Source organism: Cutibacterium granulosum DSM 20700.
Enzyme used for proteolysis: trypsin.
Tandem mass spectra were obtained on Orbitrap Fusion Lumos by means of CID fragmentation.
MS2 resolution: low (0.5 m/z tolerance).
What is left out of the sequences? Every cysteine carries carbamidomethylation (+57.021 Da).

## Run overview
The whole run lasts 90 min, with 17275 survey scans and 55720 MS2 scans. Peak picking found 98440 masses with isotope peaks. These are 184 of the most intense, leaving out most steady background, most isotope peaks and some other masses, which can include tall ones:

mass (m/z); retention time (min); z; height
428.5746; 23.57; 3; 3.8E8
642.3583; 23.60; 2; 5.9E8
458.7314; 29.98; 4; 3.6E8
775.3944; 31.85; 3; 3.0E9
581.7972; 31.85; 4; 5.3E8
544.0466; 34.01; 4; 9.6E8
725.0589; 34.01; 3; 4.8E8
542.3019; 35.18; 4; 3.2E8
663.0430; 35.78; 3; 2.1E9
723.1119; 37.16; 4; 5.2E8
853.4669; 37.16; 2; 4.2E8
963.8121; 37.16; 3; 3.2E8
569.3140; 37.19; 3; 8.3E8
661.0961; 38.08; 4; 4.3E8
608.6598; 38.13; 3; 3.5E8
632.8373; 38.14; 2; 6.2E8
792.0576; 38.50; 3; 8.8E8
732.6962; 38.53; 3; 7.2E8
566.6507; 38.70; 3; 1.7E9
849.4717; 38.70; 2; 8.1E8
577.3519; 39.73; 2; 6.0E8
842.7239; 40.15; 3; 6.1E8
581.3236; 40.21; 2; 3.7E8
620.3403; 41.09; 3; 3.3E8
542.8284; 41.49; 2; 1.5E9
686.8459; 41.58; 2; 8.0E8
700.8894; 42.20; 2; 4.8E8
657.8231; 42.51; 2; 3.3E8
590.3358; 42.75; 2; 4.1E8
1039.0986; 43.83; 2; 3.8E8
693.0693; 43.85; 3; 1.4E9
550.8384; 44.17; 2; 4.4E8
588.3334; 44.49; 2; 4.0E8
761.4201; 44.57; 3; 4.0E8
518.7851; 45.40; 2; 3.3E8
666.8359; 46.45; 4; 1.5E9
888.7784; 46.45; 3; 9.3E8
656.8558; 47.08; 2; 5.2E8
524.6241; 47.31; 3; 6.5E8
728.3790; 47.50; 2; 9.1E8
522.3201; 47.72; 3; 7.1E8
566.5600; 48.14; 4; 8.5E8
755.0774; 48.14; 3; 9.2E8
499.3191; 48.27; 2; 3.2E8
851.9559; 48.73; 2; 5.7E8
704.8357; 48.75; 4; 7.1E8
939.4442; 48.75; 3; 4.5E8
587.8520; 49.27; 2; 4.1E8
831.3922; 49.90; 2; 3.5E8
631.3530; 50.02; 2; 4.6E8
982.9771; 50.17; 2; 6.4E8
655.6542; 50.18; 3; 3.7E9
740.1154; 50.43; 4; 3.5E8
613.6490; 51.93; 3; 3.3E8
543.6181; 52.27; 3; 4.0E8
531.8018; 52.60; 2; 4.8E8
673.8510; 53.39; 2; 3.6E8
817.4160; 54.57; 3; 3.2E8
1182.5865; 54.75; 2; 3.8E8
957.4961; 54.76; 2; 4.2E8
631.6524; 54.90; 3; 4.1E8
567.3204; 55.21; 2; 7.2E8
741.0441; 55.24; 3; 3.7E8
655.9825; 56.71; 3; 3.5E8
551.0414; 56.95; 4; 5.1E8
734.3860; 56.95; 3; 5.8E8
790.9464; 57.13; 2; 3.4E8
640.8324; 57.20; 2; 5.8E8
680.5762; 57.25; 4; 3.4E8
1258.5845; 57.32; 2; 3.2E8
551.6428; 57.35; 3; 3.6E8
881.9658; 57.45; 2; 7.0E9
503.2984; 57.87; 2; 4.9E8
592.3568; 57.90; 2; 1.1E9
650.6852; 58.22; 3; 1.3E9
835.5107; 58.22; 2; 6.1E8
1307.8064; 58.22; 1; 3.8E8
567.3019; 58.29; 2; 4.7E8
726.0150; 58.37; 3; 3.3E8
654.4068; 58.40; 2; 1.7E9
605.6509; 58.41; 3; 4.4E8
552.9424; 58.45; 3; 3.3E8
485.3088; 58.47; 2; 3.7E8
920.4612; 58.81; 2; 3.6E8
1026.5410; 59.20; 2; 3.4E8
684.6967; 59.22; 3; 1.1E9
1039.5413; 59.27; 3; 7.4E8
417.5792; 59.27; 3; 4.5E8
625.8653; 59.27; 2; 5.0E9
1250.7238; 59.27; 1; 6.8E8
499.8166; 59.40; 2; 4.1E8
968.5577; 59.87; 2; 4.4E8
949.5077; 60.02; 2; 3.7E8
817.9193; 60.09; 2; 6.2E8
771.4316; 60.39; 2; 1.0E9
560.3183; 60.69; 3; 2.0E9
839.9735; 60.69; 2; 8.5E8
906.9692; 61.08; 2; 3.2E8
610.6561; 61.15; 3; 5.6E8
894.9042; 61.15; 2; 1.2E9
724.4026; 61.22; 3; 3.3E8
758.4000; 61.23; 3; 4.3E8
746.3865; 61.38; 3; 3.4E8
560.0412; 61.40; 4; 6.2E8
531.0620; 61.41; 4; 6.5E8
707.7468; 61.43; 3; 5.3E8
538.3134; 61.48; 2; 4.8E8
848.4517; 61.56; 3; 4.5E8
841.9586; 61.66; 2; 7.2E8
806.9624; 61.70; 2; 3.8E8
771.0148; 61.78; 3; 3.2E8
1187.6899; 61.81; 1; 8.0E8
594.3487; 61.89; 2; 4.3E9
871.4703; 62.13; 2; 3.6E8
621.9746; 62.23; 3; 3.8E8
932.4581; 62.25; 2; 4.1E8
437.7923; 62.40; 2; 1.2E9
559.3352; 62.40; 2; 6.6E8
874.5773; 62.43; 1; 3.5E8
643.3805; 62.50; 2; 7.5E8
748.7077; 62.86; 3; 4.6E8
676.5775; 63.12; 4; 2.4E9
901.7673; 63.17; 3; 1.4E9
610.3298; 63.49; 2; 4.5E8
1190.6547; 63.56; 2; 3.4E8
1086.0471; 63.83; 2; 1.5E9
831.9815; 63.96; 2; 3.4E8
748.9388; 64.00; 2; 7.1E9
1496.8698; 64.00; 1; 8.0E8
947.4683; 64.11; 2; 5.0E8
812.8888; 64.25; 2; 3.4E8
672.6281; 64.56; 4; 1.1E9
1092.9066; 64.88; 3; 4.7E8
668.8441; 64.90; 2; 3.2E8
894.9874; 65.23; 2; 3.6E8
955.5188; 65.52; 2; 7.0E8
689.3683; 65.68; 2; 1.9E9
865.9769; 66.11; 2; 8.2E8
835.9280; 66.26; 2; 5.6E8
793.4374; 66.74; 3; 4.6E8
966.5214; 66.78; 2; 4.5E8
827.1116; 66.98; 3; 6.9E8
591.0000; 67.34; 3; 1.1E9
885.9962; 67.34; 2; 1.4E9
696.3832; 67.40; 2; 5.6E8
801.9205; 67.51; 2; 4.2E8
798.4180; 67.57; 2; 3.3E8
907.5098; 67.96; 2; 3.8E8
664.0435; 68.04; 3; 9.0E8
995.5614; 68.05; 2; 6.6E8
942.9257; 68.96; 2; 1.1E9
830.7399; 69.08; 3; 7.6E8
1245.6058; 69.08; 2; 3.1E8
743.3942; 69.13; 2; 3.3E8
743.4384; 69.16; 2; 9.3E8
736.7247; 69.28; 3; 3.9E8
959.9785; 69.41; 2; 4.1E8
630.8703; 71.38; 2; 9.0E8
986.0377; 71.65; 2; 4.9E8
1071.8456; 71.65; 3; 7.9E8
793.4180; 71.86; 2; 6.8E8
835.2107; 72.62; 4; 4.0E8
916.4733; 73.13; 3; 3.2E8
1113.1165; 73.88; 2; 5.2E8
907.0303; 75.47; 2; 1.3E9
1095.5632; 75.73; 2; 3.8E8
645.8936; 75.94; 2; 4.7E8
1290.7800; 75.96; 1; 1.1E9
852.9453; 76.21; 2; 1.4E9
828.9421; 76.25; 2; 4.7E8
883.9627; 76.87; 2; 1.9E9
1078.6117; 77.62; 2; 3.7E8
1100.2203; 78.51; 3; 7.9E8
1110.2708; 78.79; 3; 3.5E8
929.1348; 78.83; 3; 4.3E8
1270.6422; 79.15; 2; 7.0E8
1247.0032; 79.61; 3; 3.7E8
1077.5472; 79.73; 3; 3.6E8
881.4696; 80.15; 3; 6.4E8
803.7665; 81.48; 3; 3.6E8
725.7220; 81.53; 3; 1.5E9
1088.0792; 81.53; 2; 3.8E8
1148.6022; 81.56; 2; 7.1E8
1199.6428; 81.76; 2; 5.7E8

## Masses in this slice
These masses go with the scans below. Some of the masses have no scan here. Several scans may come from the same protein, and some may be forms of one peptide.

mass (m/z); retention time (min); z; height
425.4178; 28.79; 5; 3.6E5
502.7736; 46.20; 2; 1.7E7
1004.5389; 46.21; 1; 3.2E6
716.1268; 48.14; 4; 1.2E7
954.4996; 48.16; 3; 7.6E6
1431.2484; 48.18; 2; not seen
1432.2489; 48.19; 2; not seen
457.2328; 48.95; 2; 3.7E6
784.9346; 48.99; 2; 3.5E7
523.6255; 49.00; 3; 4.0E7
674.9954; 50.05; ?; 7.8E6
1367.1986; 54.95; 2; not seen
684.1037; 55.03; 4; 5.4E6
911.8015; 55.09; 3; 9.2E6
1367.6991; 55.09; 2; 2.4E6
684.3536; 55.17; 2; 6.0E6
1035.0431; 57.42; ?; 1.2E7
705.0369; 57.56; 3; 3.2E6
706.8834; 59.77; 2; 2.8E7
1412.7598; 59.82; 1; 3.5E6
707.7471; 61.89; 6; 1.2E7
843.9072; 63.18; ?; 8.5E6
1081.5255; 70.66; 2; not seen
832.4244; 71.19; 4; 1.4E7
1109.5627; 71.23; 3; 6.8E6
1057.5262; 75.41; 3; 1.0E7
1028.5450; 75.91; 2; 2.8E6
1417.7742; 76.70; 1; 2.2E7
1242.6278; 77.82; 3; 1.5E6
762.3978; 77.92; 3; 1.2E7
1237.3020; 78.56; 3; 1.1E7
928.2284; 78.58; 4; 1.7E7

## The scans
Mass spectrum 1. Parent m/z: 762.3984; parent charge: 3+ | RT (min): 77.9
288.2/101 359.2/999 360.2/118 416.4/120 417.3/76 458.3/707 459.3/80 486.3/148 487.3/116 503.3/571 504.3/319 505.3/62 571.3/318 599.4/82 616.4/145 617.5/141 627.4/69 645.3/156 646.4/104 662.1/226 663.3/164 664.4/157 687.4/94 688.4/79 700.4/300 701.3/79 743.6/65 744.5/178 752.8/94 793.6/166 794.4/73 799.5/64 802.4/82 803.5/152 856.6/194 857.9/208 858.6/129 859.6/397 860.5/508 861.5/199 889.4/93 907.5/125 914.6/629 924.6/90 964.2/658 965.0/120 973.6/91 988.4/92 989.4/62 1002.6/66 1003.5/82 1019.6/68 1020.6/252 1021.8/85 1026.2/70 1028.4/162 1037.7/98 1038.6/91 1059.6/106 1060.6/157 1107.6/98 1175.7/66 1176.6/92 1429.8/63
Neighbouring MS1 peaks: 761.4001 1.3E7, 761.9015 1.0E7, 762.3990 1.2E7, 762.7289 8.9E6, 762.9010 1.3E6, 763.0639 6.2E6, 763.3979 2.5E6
Proposed peptide: AYPELADEVAQELGVELVPSR
ID confidence: 99%
Fragment matches: y3+ 359.2, y3+ M+1 360.2, y4+ 458.3, y4+ M+1 459.3, y5+ 571.3, b6-H2O+ 627.4, b6+ 645.3, y6+ 700.4, y6+ M+1 701.3, b15++ 793.6, y7+ 799.5, y16++ or y8+ 856.6, b16++ 857.9, b8+ 889.4, b17++ 914.6, b18++ 964.2, b9+ 988.4, b9+ M+1 989.4, b19-H2O++ 1003.5, y19++ 1026.2, b10+ 1059.6, y20++ 1107.6, b13+ 1429.8

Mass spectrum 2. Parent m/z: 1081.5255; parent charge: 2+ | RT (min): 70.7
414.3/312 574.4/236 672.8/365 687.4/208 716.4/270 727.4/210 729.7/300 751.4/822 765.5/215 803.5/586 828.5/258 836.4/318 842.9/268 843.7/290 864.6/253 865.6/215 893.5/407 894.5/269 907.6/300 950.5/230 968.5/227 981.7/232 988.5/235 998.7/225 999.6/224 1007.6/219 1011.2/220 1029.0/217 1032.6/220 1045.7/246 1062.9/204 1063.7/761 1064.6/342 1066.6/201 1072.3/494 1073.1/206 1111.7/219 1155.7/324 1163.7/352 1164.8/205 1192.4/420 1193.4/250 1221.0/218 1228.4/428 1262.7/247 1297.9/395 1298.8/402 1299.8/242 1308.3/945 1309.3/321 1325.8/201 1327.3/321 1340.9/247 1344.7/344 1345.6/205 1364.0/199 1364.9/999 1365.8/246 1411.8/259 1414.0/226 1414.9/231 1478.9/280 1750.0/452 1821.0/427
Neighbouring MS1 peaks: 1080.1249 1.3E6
Proposed peptide: QVTYAN(deam)SEIYVQFQESVR
ID confidence: 25%
Next best: Q(deam)VTYANSEIYVQFQESVR 5%
Same sequence; the site is what is uncertain.
Fragment matches (top candidate): y6+ or b7+ 765.5, y7+ 893.5, b9+ 1007.6, p-H2O++ 1072.3, y9+ 1155.7

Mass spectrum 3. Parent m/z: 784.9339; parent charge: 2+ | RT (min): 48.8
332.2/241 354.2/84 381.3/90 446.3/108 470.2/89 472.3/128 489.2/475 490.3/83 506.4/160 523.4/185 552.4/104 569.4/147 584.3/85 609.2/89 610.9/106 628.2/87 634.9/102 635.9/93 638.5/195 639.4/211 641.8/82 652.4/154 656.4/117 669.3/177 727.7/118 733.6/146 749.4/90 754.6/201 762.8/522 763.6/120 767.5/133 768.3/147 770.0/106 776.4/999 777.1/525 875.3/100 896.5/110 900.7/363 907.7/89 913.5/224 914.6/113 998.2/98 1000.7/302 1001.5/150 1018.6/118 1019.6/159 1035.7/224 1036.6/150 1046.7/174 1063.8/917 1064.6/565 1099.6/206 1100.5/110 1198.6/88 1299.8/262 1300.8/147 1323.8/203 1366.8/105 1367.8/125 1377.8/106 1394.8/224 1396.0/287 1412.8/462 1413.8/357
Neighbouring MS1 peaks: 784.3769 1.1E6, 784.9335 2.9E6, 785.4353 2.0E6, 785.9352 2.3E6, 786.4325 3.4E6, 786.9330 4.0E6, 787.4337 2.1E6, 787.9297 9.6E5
Proposed peptide: RITVVSPFYPYAR
ID confidence: 99%
Fragment matches: y4+ 506.4, b5-NH3+ 552.4, b5+ 569.4, b6-H2O+ 638.5, b6-NH3+ 639.4, y5-NH3+ 652.4, b6+ 656.4, y5+ 669.3, p-H2O++ 776.4, b8+ 900.7, y7+ 913.5, y7+ M+1 914.6, y8+ 1000.7, y8+ M+1 1001.5, a9+ 1035.7, b9-NH3+ 1046.7, b9+ 1063.8, b9+ M+1 1064.6, y9+ 1099.6, y9+ M+1 1100.5, y10+ 1198.6, y11+ 1299.8, y11+ M+1 1300.8, b11+ 1323.8, a12+ 1366.8, b12-NH3+ 1377.8, b12+ 1394.8, y12+ 1412.8, y12+ M+1 1413.8

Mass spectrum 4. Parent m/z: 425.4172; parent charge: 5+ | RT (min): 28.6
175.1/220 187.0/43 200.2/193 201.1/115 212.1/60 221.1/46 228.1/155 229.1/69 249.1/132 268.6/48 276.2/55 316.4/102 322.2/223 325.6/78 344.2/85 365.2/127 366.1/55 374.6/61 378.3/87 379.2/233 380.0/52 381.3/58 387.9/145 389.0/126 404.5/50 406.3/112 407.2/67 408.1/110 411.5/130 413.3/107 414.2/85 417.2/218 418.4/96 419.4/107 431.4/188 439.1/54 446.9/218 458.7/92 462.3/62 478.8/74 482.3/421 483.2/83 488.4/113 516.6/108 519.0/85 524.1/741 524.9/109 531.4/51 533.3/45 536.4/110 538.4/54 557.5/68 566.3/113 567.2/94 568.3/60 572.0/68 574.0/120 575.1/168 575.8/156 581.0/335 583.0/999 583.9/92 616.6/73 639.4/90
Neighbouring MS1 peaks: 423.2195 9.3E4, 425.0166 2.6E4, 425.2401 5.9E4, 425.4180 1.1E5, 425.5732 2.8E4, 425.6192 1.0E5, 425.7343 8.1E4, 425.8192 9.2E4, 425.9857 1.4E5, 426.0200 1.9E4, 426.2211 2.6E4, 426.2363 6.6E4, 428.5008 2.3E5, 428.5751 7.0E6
Proposed peptide: no peptide assigned

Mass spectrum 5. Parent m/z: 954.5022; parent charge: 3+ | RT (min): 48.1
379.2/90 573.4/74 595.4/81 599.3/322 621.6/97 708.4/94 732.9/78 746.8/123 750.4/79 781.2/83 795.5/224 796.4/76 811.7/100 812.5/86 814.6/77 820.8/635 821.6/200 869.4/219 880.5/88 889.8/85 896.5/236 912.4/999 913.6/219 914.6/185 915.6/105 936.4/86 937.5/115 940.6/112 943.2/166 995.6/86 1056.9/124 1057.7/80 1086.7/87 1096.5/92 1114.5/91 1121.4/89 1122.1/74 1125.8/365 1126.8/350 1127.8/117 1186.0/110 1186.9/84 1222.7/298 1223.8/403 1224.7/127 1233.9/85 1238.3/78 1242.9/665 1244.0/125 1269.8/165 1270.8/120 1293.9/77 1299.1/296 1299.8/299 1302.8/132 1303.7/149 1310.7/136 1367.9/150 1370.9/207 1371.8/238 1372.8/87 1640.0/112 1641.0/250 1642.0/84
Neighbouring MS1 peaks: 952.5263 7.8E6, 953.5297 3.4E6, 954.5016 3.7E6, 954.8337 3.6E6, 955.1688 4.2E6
Proposed peptide: KHIIEEYATHPGDTGSPDVQIALLTR
ID confidence: 99%
Fragment matches: b3+ 379.2, y5+ 573.4, b5+ 621.6, b13++ 746.8, b6+ 750.4, y16-H2O++ 811.7, y7+ 814.6, y16++ 820.8, y20++ 1056.9, a9+ 1057.7, y21++ 1121.4, y10+ 1125.8, y22++ 1186.0, b10+ 1222.7, y12+ 1269.8, y12+ M+1 1270.8, b24++ 1293.9, y24++ 1299.1, b11-NH3+ 1302.8, y13+ 1370.9, y16+ 1640.0

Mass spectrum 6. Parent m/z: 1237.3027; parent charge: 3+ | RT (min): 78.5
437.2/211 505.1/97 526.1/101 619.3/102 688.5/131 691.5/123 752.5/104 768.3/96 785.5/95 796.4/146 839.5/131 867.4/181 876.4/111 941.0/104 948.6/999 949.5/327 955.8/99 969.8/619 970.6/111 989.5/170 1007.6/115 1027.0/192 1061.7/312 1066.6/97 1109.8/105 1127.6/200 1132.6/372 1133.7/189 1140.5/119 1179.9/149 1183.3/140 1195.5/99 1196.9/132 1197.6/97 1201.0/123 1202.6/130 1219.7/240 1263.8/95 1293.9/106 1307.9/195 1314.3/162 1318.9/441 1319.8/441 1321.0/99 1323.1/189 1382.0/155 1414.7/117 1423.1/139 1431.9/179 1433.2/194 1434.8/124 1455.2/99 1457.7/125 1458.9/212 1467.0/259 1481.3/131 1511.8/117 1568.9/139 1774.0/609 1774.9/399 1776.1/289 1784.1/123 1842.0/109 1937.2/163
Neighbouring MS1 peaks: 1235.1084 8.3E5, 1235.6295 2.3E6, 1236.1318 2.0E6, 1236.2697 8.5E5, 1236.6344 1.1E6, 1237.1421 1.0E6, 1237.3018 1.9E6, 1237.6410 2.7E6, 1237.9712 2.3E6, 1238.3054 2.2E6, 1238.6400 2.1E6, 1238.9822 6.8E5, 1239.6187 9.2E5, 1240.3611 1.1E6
Proposed peptide: IMSVDLHAAQIQGFFDGPVDHLWALPVLSDYVR
ID confidence: 99%
Fragment matches: y3+ 437.2, y6+ 752.5, b7+ 796.4, b8+ 867.4, y8+ 948.6, y8+ M+1 949.5, b18-H2O++ 955.8, y18++ 1027.0, y9+ 1061.7, b10+ 1066.6, y10+ 1132.6, y10+ M+1 1133.7, b21++ 1140.5, b11+ 1179.9, b22++ 1196.9, y21++ 1202.6, b12+ 1307.9, y11+ 1318.9, y11+ M+1 1319.8, y23++ 1323.1, b25++ 1382.0, y12+ 1431.9, y26++ 1457.7, b14+ 1511.8, y13+ 1568.9, b16+ 1774.0, b16+ M+1 1774.9, y17+ 1937.2

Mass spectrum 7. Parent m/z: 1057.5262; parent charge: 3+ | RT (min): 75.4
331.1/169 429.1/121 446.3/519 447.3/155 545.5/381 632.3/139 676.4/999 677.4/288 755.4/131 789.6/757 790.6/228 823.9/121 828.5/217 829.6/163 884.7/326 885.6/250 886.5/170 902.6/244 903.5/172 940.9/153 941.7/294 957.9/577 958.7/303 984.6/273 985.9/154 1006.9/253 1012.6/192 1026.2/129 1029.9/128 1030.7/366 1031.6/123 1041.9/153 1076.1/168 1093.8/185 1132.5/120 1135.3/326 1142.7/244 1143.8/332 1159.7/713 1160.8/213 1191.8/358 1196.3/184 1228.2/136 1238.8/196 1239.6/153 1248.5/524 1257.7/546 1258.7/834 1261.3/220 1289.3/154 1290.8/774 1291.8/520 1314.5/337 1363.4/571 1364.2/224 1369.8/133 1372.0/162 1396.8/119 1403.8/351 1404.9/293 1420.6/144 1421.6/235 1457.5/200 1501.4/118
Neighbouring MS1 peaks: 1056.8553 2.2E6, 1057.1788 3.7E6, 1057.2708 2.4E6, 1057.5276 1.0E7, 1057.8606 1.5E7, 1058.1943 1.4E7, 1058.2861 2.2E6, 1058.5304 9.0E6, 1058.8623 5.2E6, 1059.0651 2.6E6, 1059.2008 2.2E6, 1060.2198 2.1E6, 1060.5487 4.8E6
Proposed peptide: GCDAFVIQSHAAPVNEALMEQLIMVDALK
ID confidence: 90%
Fragment matches: y4+ 446.3, y4+ M+1 447.3, y5+ 545.5, b6-H2O+ 632.3, y6+ 676.4, y6+ M+1 677.4, y7+ 789.6, y7+ M+1 790.6, b17++ 884.7, y8+ 902.6, y8+ M+1 903.5, b18++ or y26-H2O+++ 940.9, y17++ 957.9, b19++ 1006.9, y9-H2O+ 1012.6, y9+ 1030.7, y9+ M+1 1031.6, b21++ 1135.3, y10-NH3+ 1142.7, y10+ 1159.7, y10+ M+1 1160.8, b22++ 1191.8, b23++ 1248.5, b12+ 1257.7, y23++ 1261.3, y11+ 1290.8, y11+ M+1 1291.8, b25++ 1363.4, y12+ 1403.8, y12+ M+1 1404.9, b26++ 1420.6

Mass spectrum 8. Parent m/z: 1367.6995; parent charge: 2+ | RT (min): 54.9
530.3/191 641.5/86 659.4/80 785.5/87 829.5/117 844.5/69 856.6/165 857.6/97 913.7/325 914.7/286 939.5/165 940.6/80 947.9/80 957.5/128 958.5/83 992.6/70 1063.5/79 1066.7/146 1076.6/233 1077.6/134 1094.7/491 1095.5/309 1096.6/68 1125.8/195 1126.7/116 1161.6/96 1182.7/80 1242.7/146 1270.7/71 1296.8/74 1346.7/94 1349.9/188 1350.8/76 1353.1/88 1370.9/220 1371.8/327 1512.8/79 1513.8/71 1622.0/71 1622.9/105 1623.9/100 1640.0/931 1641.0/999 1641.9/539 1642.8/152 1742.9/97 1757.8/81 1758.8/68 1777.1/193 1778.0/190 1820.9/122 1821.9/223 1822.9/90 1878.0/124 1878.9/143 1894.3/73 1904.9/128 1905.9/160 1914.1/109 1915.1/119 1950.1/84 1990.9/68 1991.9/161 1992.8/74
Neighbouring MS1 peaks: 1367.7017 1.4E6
Proposed peptide: HIIEEYATHPGDTGSPDVQIALLTR as its M+1 isotope
ID confidence: 55%
Next best: HIIEEYATHPGDTGSPDVQ(deam)IALLTR 30%
Either deamidation, or the instrument picked a heavier isotope.
Fragment matches (top candidate): b6+ 785.5, b16-H2O++ 844.5, b7+ 856.6, b7+ M+1 857.6, y8+ 913.7, b8-H2O+ 939.5, b8-H2O+ M+1 940.6, b8+ 957.5, b8+ M+1 958.5, a9+ 1066.7, b9-H2O+ 1076.6, b9-H2O+ M+1 1077.6, b9+ 1094.7, b9+ M+1 1095.5, y10+ 1125.8, y10+ M+1 1126.7, y13+ 1370.9, y16-H2O+ 1622.0, y16-NH3+ 1622.9, y16-NH3+ M+1 1623.9, y16+ 1640.0, y16+ M+1 1641.0, y17+ 1777.1, y17+ M+1 1778.0, b17+ 1820.9, y18+ 1878.0, y18+ M+1 1878.9

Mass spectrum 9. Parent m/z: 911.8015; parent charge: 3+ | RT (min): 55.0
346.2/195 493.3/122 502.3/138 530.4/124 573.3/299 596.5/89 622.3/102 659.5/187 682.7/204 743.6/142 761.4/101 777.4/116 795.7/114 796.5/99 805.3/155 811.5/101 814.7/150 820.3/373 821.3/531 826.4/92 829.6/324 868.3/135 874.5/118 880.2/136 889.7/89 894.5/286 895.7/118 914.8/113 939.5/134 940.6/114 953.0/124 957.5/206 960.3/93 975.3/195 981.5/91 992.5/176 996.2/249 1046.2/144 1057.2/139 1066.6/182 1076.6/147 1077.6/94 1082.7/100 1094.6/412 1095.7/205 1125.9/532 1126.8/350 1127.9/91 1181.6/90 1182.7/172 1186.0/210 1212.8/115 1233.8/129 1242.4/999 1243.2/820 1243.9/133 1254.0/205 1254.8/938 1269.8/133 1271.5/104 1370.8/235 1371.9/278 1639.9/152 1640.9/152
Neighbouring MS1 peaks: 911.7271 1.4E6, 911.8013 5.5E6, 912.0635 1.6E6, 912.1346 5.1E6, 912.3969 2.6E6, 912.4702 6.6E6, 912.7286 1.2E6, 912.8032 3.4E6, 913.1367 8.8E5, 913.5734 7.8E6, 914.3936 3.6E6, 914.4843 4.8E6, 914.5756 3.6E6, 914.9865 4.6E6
Compared with scan 5, this peptide measures about 128.10 Da lighter. The peaks in common include that scan's y5+, y7+, y10+, y12+, y13+, y16+ and y22++. Moved by the same mass: that scan's b5+ to 493.3 (b4+ here), b6+ to 622.3 (b5+ here), b10+ to 1094.6 (b9+ here).
Proposed peptide: HIIEEYATHPGDTGSPDVQIALLTR
ID confidence: 99%
Fragment matches: b3-H2O+ 346.2, b4+ 493.3, y4+ or b14-H2O+++ 502.3, y5+ 573.3, b10++ 596.5, b5+ 622.3, y14++ 743.6, b14++ 761.4, y16-H2O++ 811.5, y7+ 814.7, y16++ or b23+++ 820.3, y17-H2O++ 880.2, b8-H2O+ or y18++ 939.5, b8+ 957.5, y19++ 975.3, a9+ 1066.6, b9-H2O+ 1076.6, b9-H2O+ M+1 1077.6, b9+ 1094.6, b9+ M+1 1095.7, y10+ 1125.9, y10+ M+1 1126.8, y22++ 1186.0, y11+ 1212.8, y23++ 1242.4, y12+ 1269.8, y13+ 1370.8, y16+ 1639.9, y16+ M+1 1640.9

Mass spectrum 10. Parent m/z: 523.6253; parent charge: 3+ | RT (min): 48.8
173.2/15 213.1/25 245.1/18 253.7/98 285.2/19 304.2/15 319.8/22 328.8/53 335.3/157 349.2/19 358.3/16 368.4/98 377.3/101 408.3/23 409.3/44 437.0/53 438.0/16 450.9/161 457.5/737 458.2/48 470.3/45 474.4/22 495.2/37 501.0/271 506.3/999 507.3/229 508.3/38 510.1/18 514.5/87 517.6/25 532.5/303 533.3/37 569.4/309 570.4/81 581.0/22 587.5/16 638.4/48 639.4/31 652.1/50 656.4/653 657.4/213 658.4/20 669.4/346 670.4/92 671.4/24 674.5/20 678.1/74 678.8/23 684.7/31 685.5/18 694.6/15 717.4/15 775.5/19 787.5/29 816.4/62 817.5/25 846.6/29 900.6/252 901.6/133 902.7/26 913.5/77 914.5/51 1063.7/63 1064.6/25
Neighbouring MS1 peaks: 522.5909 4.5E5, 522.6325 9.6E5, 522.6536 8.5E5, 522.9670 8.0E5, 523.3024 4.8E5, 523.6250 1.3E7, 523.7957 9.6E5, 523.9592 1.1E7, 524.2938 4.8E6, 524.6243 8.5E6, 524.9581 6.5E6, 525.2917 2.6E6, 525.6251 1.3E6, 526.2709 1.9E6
Same neutral mass as scan 3, in a different charge state and at about the same time. The peaks in common include scan 3's b5+, b6+, b8+, b9+, y4+, y5+ and y7+.
Proposed peptide: RITVVSPFYPYAR
ID confidence: 99%
Fragment matches: y4++ 253.7, b6-H2O++ 319.8, b6++ 328.8, y5++ 335.3, b7-H2O++ 368.4, b7++ 377.3, y3+ 409.3, b8++ 450.9, y7++ 457.5, b4+ 470.3, y8++ 501.0, y4+ 506.3, y4+ M+1 507.3, b9++ 532.5, b5+ 569.4, b5+ M+1 570.4, b10++ 581.0, b6+ 656.4, b6+ M+1 657.4, y5+ 669.4, y5+ M+1 670.4, y6+ 816.4, y6+ M+1 817.5, b8+ 900.6, b8+ M+1 901.6, y7+ 913.5, y7+ M+1 914.5, b9+ 1063.7, b9+ M+1 1064.6

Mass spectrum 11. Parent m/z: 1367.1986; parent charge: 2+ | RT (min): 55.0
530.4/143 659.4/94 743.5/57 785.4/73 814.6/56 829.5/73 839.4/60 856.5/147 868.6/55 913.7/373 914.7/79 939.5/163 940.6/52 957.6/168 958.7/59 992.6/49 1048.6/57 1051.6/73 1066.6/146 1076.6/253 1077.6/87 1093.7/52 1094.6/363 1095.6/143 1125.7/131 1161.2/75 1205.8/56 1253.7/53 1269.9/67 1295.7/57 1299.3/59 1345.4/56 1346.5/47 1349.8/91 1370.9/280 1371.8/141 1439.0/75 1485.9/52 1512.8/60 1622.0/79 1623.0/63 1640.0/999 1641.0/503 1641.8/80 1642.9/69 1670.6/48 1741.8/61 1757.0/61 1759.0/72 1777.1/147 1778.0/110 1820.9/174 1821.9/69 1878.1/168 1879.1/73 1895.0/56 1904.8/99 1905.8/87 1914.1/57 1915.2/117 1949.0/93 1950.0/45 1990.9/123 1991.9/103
The same neutral mass as scan 9, at another charge and at about the same time. Recurring here: scan 9's b8+, b9+, y7+, y10+, y12+, y13+, y14++ and y16+.
Proposed peptide: HIIEEYATHPGDTGSPDVQIALLTR
ID confidence: 90%
Fragment matches: y14++ 743.5, b6+ 785.4, y7+ 814.6, b7+ 856.5, y8+ 913.7, y8+ M+1 914.7, b8-H2O+ 939.5, b8+ 957.6, b8+ M+1 958.7, a9+ 1066.6, b9-H2O+ 1076.6, b9-H2O+ M+1 1077.6, b9+ 1094.6, b9+ M+1 1095.6, y10+ 1125.7, y12+ 1269.9, y13+ 1370.9, y13+ M+1 1371.8, y14+ 1485.9, y16-H2O+ 1622.0, y16+ 1640.0, y16+ M+1 1641.0, y17-H2O+ 1759.0, y17+ 1777.1, y17+ M+1 1778.0, b17+ 1820.9, b17+ M+1 1821.9, y18+ 1878.1, y18+ M+1 1879.1, y19+ 1949.0, y19+ M+1 1950.0

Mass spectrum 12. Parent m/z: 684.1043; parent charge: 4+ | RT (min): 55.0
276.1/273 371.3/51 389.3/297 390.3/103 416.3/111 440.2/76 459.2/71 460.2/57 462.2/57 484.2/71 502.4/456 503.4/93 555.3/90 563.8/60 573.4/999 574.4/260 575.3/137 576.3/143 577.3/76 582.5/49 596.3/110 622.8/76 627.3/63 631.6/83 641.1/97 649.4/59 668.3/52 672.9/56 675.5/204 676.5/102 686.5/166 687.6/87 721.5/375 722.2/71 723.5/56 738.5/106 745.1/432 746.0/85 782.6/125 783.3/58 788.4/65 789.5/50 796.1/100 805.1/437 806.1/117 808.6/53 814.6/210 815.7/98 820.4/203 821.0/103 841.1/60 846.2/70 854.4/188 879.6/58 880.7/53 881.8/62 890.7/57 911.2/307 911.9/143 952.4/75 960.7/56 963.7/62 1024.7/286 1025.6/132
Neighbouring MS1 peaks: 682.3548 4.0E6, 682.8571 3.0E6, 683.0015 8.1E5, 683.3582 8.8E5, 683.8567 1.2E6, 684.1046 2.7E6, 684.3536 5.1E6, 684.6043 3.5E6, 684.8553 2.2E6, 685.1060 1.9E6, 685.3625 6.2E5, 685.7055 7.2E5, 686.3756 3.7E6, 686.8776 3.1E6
Same neutral mass as scan 9, at another charge and at about the same time. Shared peaks include scan 9's b10++, y5+ and y7+.
Proposed peptide: HIIEEYATHPGDTGSPDVQIALLTR
ID confidence: 90%
Fragment matches: y2+ 276.1, y3-H2O+ 371.3, y3+ 389.3, y3+ M+1 390.3, y4+ 502.4, y4+ M+1 503.4, y5+ 573.4, y5+ M+1 574.4, b10++ 596.3, y6+ 686.5, y6+ M+1 687.6, b21+++ 745.1, b22+++ 782.6, b15-H2O++ 796.1, b15++ 805.1, y7+ 814.6, y7+ M+1 815.7, y16++ or b23+++ 820.4, b17++ 911.2, b18++ 960.7, b19++ 1024.7

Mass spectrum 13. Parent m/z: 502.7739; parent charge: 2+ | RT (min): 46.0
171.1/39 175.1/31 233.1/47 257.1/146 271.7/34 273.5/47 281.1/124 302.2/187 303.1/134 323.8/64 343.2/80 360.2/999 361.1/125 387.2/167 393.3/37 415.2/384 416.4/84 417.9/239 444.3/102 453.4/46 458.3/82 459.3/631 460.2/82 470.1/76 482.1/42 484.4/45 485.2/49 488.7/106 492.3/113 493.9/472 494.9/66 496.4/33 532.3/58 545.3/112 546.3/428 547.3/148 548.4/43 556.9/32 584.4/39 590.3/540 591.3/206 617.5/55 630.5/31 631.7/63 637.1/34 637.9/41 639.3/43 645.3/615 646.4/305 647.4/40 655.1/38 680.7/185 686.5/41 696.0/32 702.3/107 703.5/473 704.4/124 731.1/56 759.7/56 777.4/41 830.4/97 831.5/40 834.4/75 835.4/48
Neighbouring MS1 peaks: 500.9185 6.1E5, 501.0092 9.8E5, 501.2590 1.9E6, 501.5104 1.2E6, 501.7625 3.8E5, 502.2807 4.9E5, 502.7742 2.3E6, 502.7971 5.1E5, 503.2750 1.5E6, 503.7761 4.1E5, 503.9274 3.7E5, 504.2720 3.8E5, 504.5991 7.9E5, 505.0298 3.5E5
Proposed peptide: GLMLMVGQR
ID confidence: 99%
Fragment matches: b2+ 171.1, y1+ 175.1, b3+ 302.2, y2+ 303.1, y3+ 360.2, y3+ M+1 361.1, b4+ 415.2, b4+ M+1 416.4, y7++ 417.9, y4+ 459.3, y4+ M+1 460.2, p-H2O++ 493.9, b5+ 546.3, b5+ M+1 547.3, y5+ 590.3, y5+ M+1 591.3, b6+ 645.3, b6+ M+1 646.4, b7+ 702.3, y6+ 703.5, y6+ M+1 704.4, b8+ 830.4, b8+ M+1 831.5, y7+ 834.4, y7+ M+1 835.4

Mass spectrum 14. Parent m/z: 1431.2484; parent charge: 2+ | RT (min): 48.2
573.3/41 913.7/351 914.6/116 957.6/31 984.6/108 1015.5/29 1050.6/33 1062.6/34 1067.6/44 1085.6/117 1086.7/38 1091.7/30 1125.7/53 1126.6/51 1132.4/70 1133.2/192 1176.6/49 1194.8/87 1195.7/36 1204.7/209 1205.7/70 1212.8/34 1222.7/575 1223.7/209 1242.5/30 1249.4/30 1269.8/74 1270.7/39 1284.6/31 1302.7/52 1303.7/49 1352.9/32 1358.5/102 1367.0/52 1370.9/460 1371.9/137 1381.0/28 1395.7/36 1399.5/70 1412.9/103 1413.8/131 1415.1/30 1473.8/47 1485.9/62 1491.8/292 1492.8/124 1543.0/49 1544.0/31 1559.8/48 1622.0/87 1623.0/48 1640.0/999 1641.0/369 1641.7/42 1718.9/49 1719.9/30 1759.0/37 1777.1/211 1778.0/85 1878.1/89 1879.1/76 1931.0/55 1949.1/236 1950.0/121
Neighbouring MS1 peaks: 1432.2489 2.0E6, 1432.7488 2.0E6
Same neutral mass as scan 5, in a different charge state and at about the same time. Recurring here: that scan's b10+, y5+, y10+, y12+, y13+ and y16+.
Proposed peptide: KHIIEEYATHPGDTGSPDVQIALLTR
ID confidence: 99%
Fragment matches: y5+ 573.3, y8+ 913.7, y8+ M+1 914.6, b8+ 984.6, b9-H2O+ 1067.6, b9+ 1085.6, b9+ M+1 1086.7, y10+ 1125.7, a10+ or y11-H2O+ 1194.8, b10-H2O+ 1204.7, y11+ 1212.8, b10+ 1222.7, b10+ M+1 1223.7, y23++ 1242.5, y12+ 1269.8, y12+ M+1 1270.7, b11-NH3+ 1302.7, b11-NH3+ M+1 1303.7, y13-H2O+ 1352.9, y25-H2O++ 1358.5, y13+ 1370.9, y13+ M+1 1371.9, b13-H2O+ 1473.8, y14+ 1485.9, b13+ 1491.8, b13+ M+1 1492.8, y15+ 1543.0, y15+ M+1 1544.0, y16-H2O+ 1622.0, y16+ 1640.0, y16+ M+1 1641.0, b16-H2O+ 1718.9, y17-H2O+ 1759.0, y17+ 1777.1, y17+ M+1 1778.0, y18+ 1878.1, y18+ M+1 1879.1, y19+ 1949.1, y19+ M+1 1950.0

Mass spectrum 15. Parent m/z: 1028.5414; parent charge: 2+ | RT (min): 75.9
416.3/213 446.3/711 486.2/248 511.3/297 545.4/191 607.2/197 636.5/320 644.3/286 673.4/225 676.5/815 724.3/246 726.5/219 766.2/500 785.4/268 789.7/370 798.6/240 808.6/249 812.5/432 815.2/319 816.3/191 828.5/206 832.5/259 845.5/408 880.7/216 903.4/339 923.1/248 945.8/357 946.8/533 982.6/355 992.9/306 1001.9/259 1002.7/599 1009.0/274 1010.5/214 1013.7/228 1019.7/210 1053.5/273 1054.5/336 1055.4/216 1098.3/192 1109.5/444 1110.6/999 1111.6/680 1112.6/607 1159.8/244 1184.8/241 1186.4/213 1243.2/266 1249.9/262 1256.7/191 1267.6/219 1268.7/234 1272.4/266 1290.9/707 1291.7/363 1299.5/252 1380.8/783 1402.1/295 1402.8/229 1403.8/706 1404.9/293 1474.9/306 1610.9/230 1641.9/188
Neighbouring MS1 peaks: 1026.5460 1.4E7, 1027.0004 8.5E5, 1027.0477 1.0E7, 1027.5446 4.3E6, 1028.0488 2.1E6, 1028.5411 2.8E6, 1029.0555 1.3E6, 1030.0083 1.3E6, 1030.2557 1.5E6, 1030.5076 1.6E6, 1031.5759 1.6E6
Compared with scan 7, this peptide measures about 1114.49 Da lighter. Shared peaks include that scan's y4+, y5+, y6+, y7+, y10+, y11+ and y12+.
Proposed peptide: AAPVNEALMEQLIMVDALK
ID confidence: 99%
Fragment matches: y4+ 446.3, y5+ 545.4, b7-NH3+ 636.5, y6+ 676.5, b8+ 766.2, y7+ 789.7, p-H2O++ 1019.7, y10+ 1159.8, b12+ 1267.6, y11+ 1290.9, b13+ 1380.8, y12+ 1403.8, y12+ M+1 1404.9, y13+ 1474.9, b15+ 1610.9

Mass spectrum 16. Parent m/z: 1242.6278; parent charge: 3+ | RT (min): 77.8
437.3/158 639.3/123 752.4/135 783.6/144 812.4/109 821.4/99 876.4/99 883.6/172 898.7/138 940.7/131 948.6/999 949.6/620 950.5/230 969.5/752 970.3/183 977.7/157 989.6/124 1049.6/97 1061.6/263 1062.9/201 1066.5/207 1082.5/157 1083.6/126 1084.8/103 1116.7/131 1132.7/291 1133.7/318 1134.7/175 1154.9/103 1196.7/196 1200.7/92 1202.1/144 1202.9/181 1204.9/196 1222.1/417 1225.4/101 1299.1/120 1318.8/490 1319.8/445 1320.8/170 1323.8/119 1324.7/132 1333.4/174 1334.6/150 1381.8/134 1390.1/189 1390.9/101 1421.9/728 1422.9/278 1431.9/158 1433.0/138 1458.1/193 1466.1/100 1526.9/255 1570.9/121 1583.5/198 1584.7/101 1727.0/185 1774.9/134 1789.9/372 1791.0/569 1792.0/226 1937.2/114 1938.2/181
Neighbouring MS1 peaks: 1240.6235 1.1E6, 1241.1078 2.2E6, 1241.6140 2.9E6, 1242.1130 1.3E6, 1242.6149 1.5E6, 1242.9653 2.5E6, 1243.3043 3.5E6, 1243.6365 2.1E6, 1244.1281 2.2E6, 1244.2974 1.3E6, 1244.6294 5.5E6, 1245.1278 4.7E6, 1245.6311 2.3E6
Relative to scan 6, the neutral mass is about 15.98 Da heavier. The peaks in common include that scan's y8+, y9+, y10+, y11+, y12+, y17+, y21++ and y26++. Shifted by that mass: scan 6's b7+ to 812.4, b8+ to 883.6, b10+ to 1082.5, b12+ to 1323.8, b16+ to 1789.9.
Proposed peptide: IM(ox)SVDLHAAQIQGFFDGPVDHLWALPVLSDYVR
ID confidence: 90%
Fragment matches: y3+ 437.3, y5+ 639.3, y6+ 752.4, b7+ 812.4, b8+ 883.6, y16++ 940.7, y8+ 948.6, y8+ M+1 949.6, y17++ 969.5, y9+ 1061.6, b10+ 1082.5, b10+ M+1 1083.6, y10+ 1132.7, y21++ 1202.1, b22++ 1204.9, y11+ 1318.8, y11+ M+1 1319.8, b12+ 1323.8, b24++ 1333.4, b25++ 1390.1, y25++ 1421.9, y12+ 1431.9, y12+ M+1 1433.0, y26++ 1458.1, b31++ 1727.0, b16+ 1789.9, y17+ 1937.2

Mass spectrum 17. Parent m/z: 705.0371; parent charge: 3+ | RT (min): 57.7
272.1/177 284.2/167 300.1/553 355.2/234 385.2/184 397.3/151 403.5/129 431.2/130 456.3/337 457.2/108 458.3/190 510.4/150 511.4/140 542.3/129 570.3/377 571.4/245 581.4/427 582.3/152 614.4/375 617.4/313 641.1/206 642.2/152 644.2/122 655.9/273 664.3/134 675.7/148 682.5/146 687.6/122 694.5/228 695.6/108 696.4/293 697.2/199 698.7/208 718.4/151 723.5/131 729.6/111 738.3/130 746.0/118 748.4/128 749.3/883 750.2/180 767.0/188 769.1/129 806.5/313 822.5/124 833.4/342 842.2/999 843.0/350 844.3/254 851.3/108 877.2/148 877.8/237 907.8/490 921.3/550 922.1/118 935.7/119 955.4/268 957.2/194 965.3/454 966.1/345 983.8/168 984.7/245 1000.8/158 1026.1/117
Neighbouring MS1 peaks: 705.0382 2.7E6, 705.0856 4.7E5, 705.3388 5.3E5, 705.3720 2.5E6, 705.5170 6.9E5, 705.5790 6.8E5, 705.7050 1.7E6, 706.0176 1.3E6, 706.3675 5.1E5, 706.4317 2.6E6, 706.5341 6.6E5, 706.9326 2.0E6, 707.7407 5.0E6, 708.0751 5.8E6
Proposed peptide: LADMWTDKLGCQLAIIHK
ID confidence: 99%
Fragment matches: y2+ 284.2, b3+ 300.1, y3+ 397.3, b4+ 431.2, y4+ 510.4, y5+ 581.4, y5+ M+1 582.3, b5+ 617.4, y11++ 641.1, y6+ 694.5, y6+ M+1 695.6, b6+ 718.4, y13++ 749.3, b13++ 767.0, y7+ 822.5, b7+ 833.4, y14++ 842.2, y15++ 907.8, y16++ 965.3, y17++ 1000.8

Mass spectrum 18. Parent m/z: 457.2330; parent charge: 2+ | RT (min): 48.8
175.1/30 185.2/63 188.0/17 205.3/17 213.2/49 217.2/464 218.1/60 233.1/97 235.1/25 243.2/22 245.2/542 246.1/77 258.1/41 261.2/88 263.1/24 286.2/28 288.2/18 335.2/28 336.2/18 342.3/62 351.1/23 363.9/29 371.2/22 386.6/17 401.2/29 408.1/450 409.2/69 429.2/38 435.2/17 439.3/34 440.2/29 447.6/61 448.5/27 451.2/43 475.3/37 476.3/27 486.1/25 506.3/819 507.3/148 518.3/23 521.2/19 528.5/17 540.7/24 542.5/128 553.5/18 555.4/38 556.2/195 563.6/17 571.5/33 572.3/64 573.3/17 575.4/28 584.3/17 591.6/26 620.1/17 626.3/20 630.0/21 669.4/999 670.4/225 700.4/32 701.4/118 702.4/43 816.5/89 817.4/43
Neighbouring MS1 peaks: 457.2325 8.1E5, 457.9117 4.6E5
Against scan 3, the neutral mass is about 655.40 Da lighter. The peaks in common include that scan's y4+ and y5+. Shifted by that mass: that scan's b8+ to 245.2 (b2+ here), b9+ to 408.1 (b3+ here).
Proposed peptide: PFYPYAR
ID confidence: 99%
Fragment matches: y1+ 175.1, a2+ 217.2, b2+ 245.2, y5++ 335.2, b3+ 408.1, y4+ 506.3, y4+ M+1 507.3, y5+ 669.4, y5+ M+1 670.4, y6+ 816.5, y6+ M+1 817.4

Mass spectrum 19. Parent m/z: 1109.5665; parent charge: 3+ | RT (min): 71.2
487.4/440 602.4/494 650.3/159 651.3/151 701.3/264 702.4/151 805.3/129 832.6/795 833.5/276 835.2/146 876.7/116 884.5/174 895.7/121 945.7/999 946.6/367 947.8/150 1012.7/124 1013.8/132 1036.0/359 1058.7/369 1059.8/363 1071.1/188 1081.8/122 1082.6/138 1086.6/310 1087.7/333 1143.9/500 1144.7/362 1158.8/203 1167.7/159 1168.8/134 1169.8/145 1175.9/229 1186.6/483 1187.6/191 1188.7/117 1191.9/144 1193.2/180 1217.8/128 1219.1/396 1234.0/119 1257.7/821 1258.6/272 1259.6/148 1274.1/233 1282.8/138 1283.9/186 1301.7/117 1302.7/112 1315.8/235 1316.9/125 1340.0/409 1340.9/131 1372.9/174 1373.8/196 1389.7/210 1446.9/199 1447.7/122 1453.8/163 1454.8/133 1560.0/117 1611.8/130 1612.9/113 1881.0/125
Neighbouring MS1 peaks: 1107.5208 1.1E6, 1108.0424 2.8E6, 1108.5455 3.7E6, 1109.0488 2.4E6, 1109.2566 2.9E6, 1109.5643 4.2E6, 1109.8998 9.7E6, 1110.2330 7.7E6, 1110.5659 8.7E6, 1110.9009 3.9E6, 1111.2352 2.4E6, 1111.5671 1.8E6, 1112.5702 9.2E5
Relative to scan 7, this peptide measures about 156.12 Da heavier. The peaks in common include that scan's b12+, b17++ and b22++. Shifted by that mass: that scan's y4+ to 602.4 (y5+ here), y6+ to 832.6 (y7+ here), y7+ to 945.7 (y8+ here), y8+ to 1058.7 (y9+ here), y10+ to 1315.8 (y11+ here).
Proposed peptide: GCDAFVIQSHAAPVNEALMEQLIMVDALKR
ID confidence: 99%
Fragment matches: y4+ 487.4, y5+ 602.4, b6+ 650.3, y7+ 832.6, y7+ M+1 833.5, b17++ 884.5, y8+ 945.7, y8+ M+1 946.6, y18++ 1036.0, y9+ 1058.7, y19++ or b20++ 1071.1, y10-NH3+ 1169.8, b11+ 1186.6, b11+ M+1 1187.6, b22++ 1191.9, y22++ 1219.1, b12+ 1257.7, b12+ M+1 1258.6, y23++ 1282.8, y11+ 1315.8, y11+ M+1 1316.9, y12+ 1446.9, y12+ M+1 1447.7, b14+ 1453.8, b14+ M+1 1454.8, y13+ 1560.0, b18+ 1881.0

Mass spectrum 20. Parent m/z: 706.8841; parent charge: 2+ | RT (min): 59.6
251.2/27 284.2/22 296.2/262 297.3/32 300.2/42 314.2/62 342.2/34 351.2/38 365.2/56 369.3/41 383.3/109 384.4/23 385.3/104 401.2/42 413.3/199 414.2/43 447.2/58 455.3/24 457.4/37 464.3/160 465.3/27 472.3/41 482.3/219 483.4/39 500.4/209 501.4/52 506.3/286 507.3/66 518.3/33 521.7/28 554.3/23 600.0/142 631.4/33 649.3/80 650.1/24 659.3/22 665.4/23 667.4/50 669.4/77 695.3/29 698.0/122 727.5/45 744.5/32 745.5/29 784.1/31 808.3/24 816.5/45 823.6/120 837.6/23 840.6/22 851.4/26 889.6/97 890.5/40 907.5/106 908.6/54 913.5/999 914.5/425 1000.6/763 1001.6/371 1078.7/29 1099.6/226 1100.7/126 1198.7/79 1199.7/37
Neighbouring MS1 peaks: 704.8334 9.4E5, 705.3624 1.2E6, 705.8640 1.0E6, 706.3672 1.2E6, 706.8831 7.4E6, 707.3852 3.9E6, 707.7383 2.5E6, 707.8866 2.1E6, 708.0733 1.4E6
Against scan 3, the neutral mass is about 156.10 Da lighter. The peaks in common include scan 3's y4+, y5+, y7+, y8+, y9+ and y10+. Shifted by that mass: that scan's b5+ to 413.3 (b4+ here), b6+ to 500.4 (b5+ here), b8+ to 744.5 (b7+ here), b9+ to 907.5 (b8+ here).
Proposed peptide: ITVVSPFYPYAR
ID confidence: 99%
Fragment matches: b3-H2O+ 296.2, b3+ 314.2, a4+ 385.3, b4+ 413.3, b4+ M+1 414.2, y7++ 457.4, a5+ 472.3, b5-H2O+ 482.3, b5+ 500.4, b5+ M+1 501.4, y4+ 506.3, y4+ M+1 507.3, y10++ 600.0, y5+ 669.4, p-H2O++ 698.0, b7+ 744.5, y6+ 816.5, b8-H2O+ 889.6, b8-H2O+ M+1 890.5, b8+ 907.5, b8+ M+1 908.6, y7+ 913.5, y7+ M+1 914.5, y8+ 1000.6, y8+ M+1 1001.6, y9+ 1099.6, y9+ M+1 1100.7, y10+ 1198.7, y10+ M+1 1199.7

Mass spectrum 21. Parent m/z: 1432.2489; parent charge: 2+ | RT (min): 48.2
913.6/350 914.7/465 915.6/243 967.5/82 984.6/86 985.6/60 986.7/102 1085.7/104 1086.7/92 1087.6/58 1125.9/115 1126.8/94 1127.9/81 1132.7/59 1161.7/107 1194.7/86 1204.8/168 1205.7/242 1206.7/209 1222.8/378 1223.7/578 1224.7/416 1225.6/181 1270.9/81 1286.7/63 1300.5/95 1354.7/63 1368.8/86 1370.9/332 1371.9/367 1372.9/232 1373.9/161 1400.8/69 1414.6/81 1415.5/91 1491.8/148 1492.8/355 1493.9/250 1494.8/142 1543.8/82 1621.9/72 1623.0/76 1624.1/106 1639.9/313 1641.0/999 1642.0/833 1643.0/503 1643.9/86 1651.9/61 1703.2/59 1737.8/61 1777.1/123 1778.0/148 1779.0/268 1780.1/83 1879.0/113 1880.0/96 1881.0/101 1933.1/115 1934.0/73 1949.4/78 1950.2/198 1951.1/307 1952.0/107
Proposed peptide: KHIIEEYATHPGDTGSPDVQ(deam)IALLTR as its M+1 isotope
ID confidence: 85%
Fragment matches: b7+ 913.6, y8+ 914.7, y8+ M+1 915.6, b8-NH3+ 967.5, b8+ 984.6, b8+ M+1 985.6, b9+ 1085.7, a10+ 1194.7, b10-H2O+ 1204.8, b10-NH3+ 1205.7, b10-NH3+ M+1 1206.7, b10+ 1222.8, y12+ 1270.9, y13-NH3+ 1354.7, y13+ 1371.9, y13+ M+1 1372.9, b13+ 1491.8, y15+ 1543.8, a15+ 1621.9, y16+ 1641.0, y16+ M+1 1642.0, y17+ 1778.0, y18+ 1879.0, y18+ M+1 1880.0, y19-NH3+ 1933.1, y19-NH3+ M+1 1934.0, y19+ 1950.2

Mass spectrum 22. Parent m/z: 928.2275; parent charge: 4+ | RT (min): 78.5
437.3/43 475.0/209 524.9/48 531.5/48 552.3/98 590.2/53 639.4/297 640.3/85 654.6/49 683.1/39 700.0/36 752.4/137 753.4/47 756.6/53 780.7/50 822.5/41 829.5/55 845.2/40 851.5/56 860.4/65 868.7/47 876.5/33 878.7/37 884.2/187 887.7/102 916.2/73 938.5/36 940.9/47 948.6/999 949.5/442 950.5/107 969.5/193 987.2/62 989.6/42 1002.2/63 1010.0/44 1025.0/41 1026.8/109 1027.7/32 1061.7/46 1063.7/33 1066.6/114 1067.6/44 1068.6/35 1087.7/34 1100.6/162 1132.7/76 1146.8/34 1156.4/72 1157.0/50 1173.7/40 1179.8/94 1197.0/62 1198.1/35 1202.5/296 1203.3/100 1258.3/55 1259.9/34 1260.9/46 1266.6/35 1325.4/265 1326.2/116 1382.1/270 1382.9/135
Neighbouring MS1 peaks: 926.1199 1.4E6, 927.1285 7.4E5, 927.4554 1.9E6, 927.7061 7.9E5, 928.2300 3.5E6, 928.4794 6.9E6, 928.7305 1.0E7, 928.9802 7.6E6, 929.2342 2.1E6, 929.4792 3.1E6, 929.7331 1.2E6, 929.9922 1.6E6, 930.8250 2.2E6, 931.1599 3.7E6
Same neutral mass as scan 6, at another charge and at about the same time. Recurring here: that scan's b25++, y3+, y6+, y8+, y9+, y10+, y18++ and y21++.
Proposed peptide: IMSVDLHAAQIQGFFDGPVDHLWALPVLSDYVR
ID confidence: 99%
Fragment matches: y3+ 437.3, y8++ 475.0, y9++ 531.5, y4+ 552.3, y5+ 639.4, y5+ M+1 640.3, y6+ 752.4, y6+ M+1 753.4, y7+ 851.5, b24+++ 884.2, b16++ 887.7, b9+ 938.5, y8+ 948.6, y8+ M+1 949.5, y17++ 969.5, y18++ 1026.8, y9+ 1061.7, b10+ 1066.6, b10+ M+1 1067.6, y10+ 1132.7, y20++ 1173.7, y21++ 1202.5, b24++ 1325.4, b25++ 1382.1

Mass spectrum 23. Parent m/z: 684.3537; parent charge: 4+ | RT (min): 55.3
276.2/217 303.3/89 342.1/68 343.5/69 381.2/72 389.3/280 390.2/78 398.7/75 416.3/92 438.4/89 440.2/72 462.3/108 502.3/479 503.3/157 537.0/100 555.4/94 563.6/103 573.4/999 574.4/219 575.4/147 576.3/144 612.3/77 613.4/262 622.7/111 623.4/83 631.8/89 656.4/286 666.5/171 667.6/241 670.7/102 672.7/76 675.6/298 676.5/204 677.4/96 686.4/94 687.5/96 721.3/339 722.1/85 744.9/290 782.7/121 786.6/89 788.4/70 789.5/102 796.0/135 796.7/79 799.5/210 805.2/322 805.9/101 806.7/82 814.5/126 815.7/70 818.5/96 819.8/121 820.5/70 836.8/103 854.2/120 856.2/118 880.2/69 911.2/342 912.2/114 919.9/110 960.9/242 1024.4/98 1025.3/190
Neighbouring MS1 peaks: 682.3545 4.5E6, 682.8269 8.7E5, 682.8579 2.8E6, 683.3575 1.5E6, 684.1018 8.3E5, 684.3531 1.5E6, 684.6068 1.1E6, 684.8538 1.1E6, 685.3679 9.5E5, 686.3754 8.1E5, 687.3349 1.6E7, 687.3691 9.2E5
Proposed peptide: HIIEEYATHPGDTGSPDVQIALLTR as its M+1 isotope
ID confidence: 99%
Fragment matches: y2+ 276.2, y3+ 389.3, y3+ M+1 390.2, y4+ 502.3, y4+ M+1 503.3, y5+ 573.4, y5+ M+1 574.4, y6+ 686.4, b20+++ 721.3, b15-H2O++ 796.0, b15++ 805.2, y7+ 814.5, y16++ 820.5, y17-H2O++ 880.2, b17++ 911.2, b18++ 960.9, b19++ 1024.4

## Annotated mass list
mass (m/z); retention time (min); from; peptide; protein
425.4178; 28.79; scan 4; unknown; -
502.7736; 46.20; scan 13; GLMLMVGQR; rpsO
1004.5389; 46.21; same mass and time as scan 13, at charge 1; GLMLMVGQR; rpsO
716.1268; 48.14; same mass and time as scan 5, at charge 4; KHIIEEYATHPGDTGSPDVQIALLTR; rpsO
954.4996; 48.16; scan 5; KHIIEEYATHPGDTGSPDVQIALLTR; rpsO
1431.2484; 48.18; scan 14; KHIIEEYATHPGDTGSPDVQIALLTR; rpsO
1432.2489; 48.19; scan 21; KHIIEEYATHPGDTGSPDVQ(deam)IALLTR as its M+1 isotope; rpsO
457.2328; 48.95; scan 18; PFYPYAR; prs
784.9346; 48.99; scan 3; RITVVSPFYPYAR; prs
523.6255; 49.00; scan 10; RITVVSPFYPYAR; prs
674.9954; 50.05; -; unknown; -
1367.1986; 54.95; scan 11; HIIEEYATHPGDTGSPDVQIALLTR; rpsO
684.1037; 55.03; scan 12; HIIEEYATHPGDTGSPDVQIALLTR; rpsO
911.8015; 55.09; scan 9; HIIEEYATHPGDTGSPDVQIALLTR; rpsO
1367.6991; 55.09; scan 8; HIIEEYATHPGDTGSPDVQIALLTR as its M+1 isotope (uncertain); rpsO
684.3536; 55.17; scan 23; HIIEEYATHPGDTGSPDVQIALLTR as its M+1 isotope; rpsO
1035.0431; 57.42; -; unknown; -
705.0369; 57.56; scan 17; LADMWTDKLGCQLAIIHK; prs
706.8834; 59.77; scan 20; ITVVSPFYPYAR; prs
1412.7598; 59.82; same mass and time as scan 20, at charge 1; ITVVSPFYPYAR; prs
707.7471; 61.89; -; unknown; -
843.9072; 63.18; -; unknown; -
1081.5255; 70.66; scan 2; QVTYAN(deam)SEIYVQFQESVR (only a guess); prs, if the peptide is right
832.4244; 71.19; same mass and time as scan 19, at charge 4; GCDAFVIQSHAAPVNEALMEQLIMVDALKR; prs
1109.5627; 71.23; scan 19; GCDAFVIQSHAAPVNEALMEQLIMVDALKR; prs
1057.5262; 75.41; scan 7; GCDAFVIQSHAAPVNEALMEQLIMVDALK; prs
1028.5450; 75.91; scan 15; AAPVNEALMEQLIMVDALK; prs
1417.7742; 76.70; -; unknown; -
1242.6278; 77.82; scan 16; IM(ox)SVDLHAAQIQGFFDGPVDHLWALPVLSDYVR; prs
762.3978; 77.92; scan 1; AYPELADEVAQELGVELVPSR; prs
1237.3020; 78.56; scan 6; IMSVDLHAAQIQGFFDGPVDHLWALPVLSDYVR; prs
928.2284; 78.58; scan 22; IMSVDLHAAQIQGFFDGPVDHLWALPVLSDYVR; prs

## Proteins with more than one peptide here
- Scans 1, 3, 6, 7, 10, 15, 16, 17, 18, 19, 20 and 22: 9 peptides of Ribose-phosphate pyrophosphokinase (prs, U1F756). These scans cover residues 19-39, 58-87, 92-104, 132-164 and 184-201 of its 322 residues. Scan 2 may belong here too.
- Scans 5, 8, 9, 11, 12, 13, 14, 21 and 23: 3 peptides of Small ribosomal subunit protein uS15 (rpsO, U1GB08). These scans cover residues 7-32 and 53-61 of its 87 residues.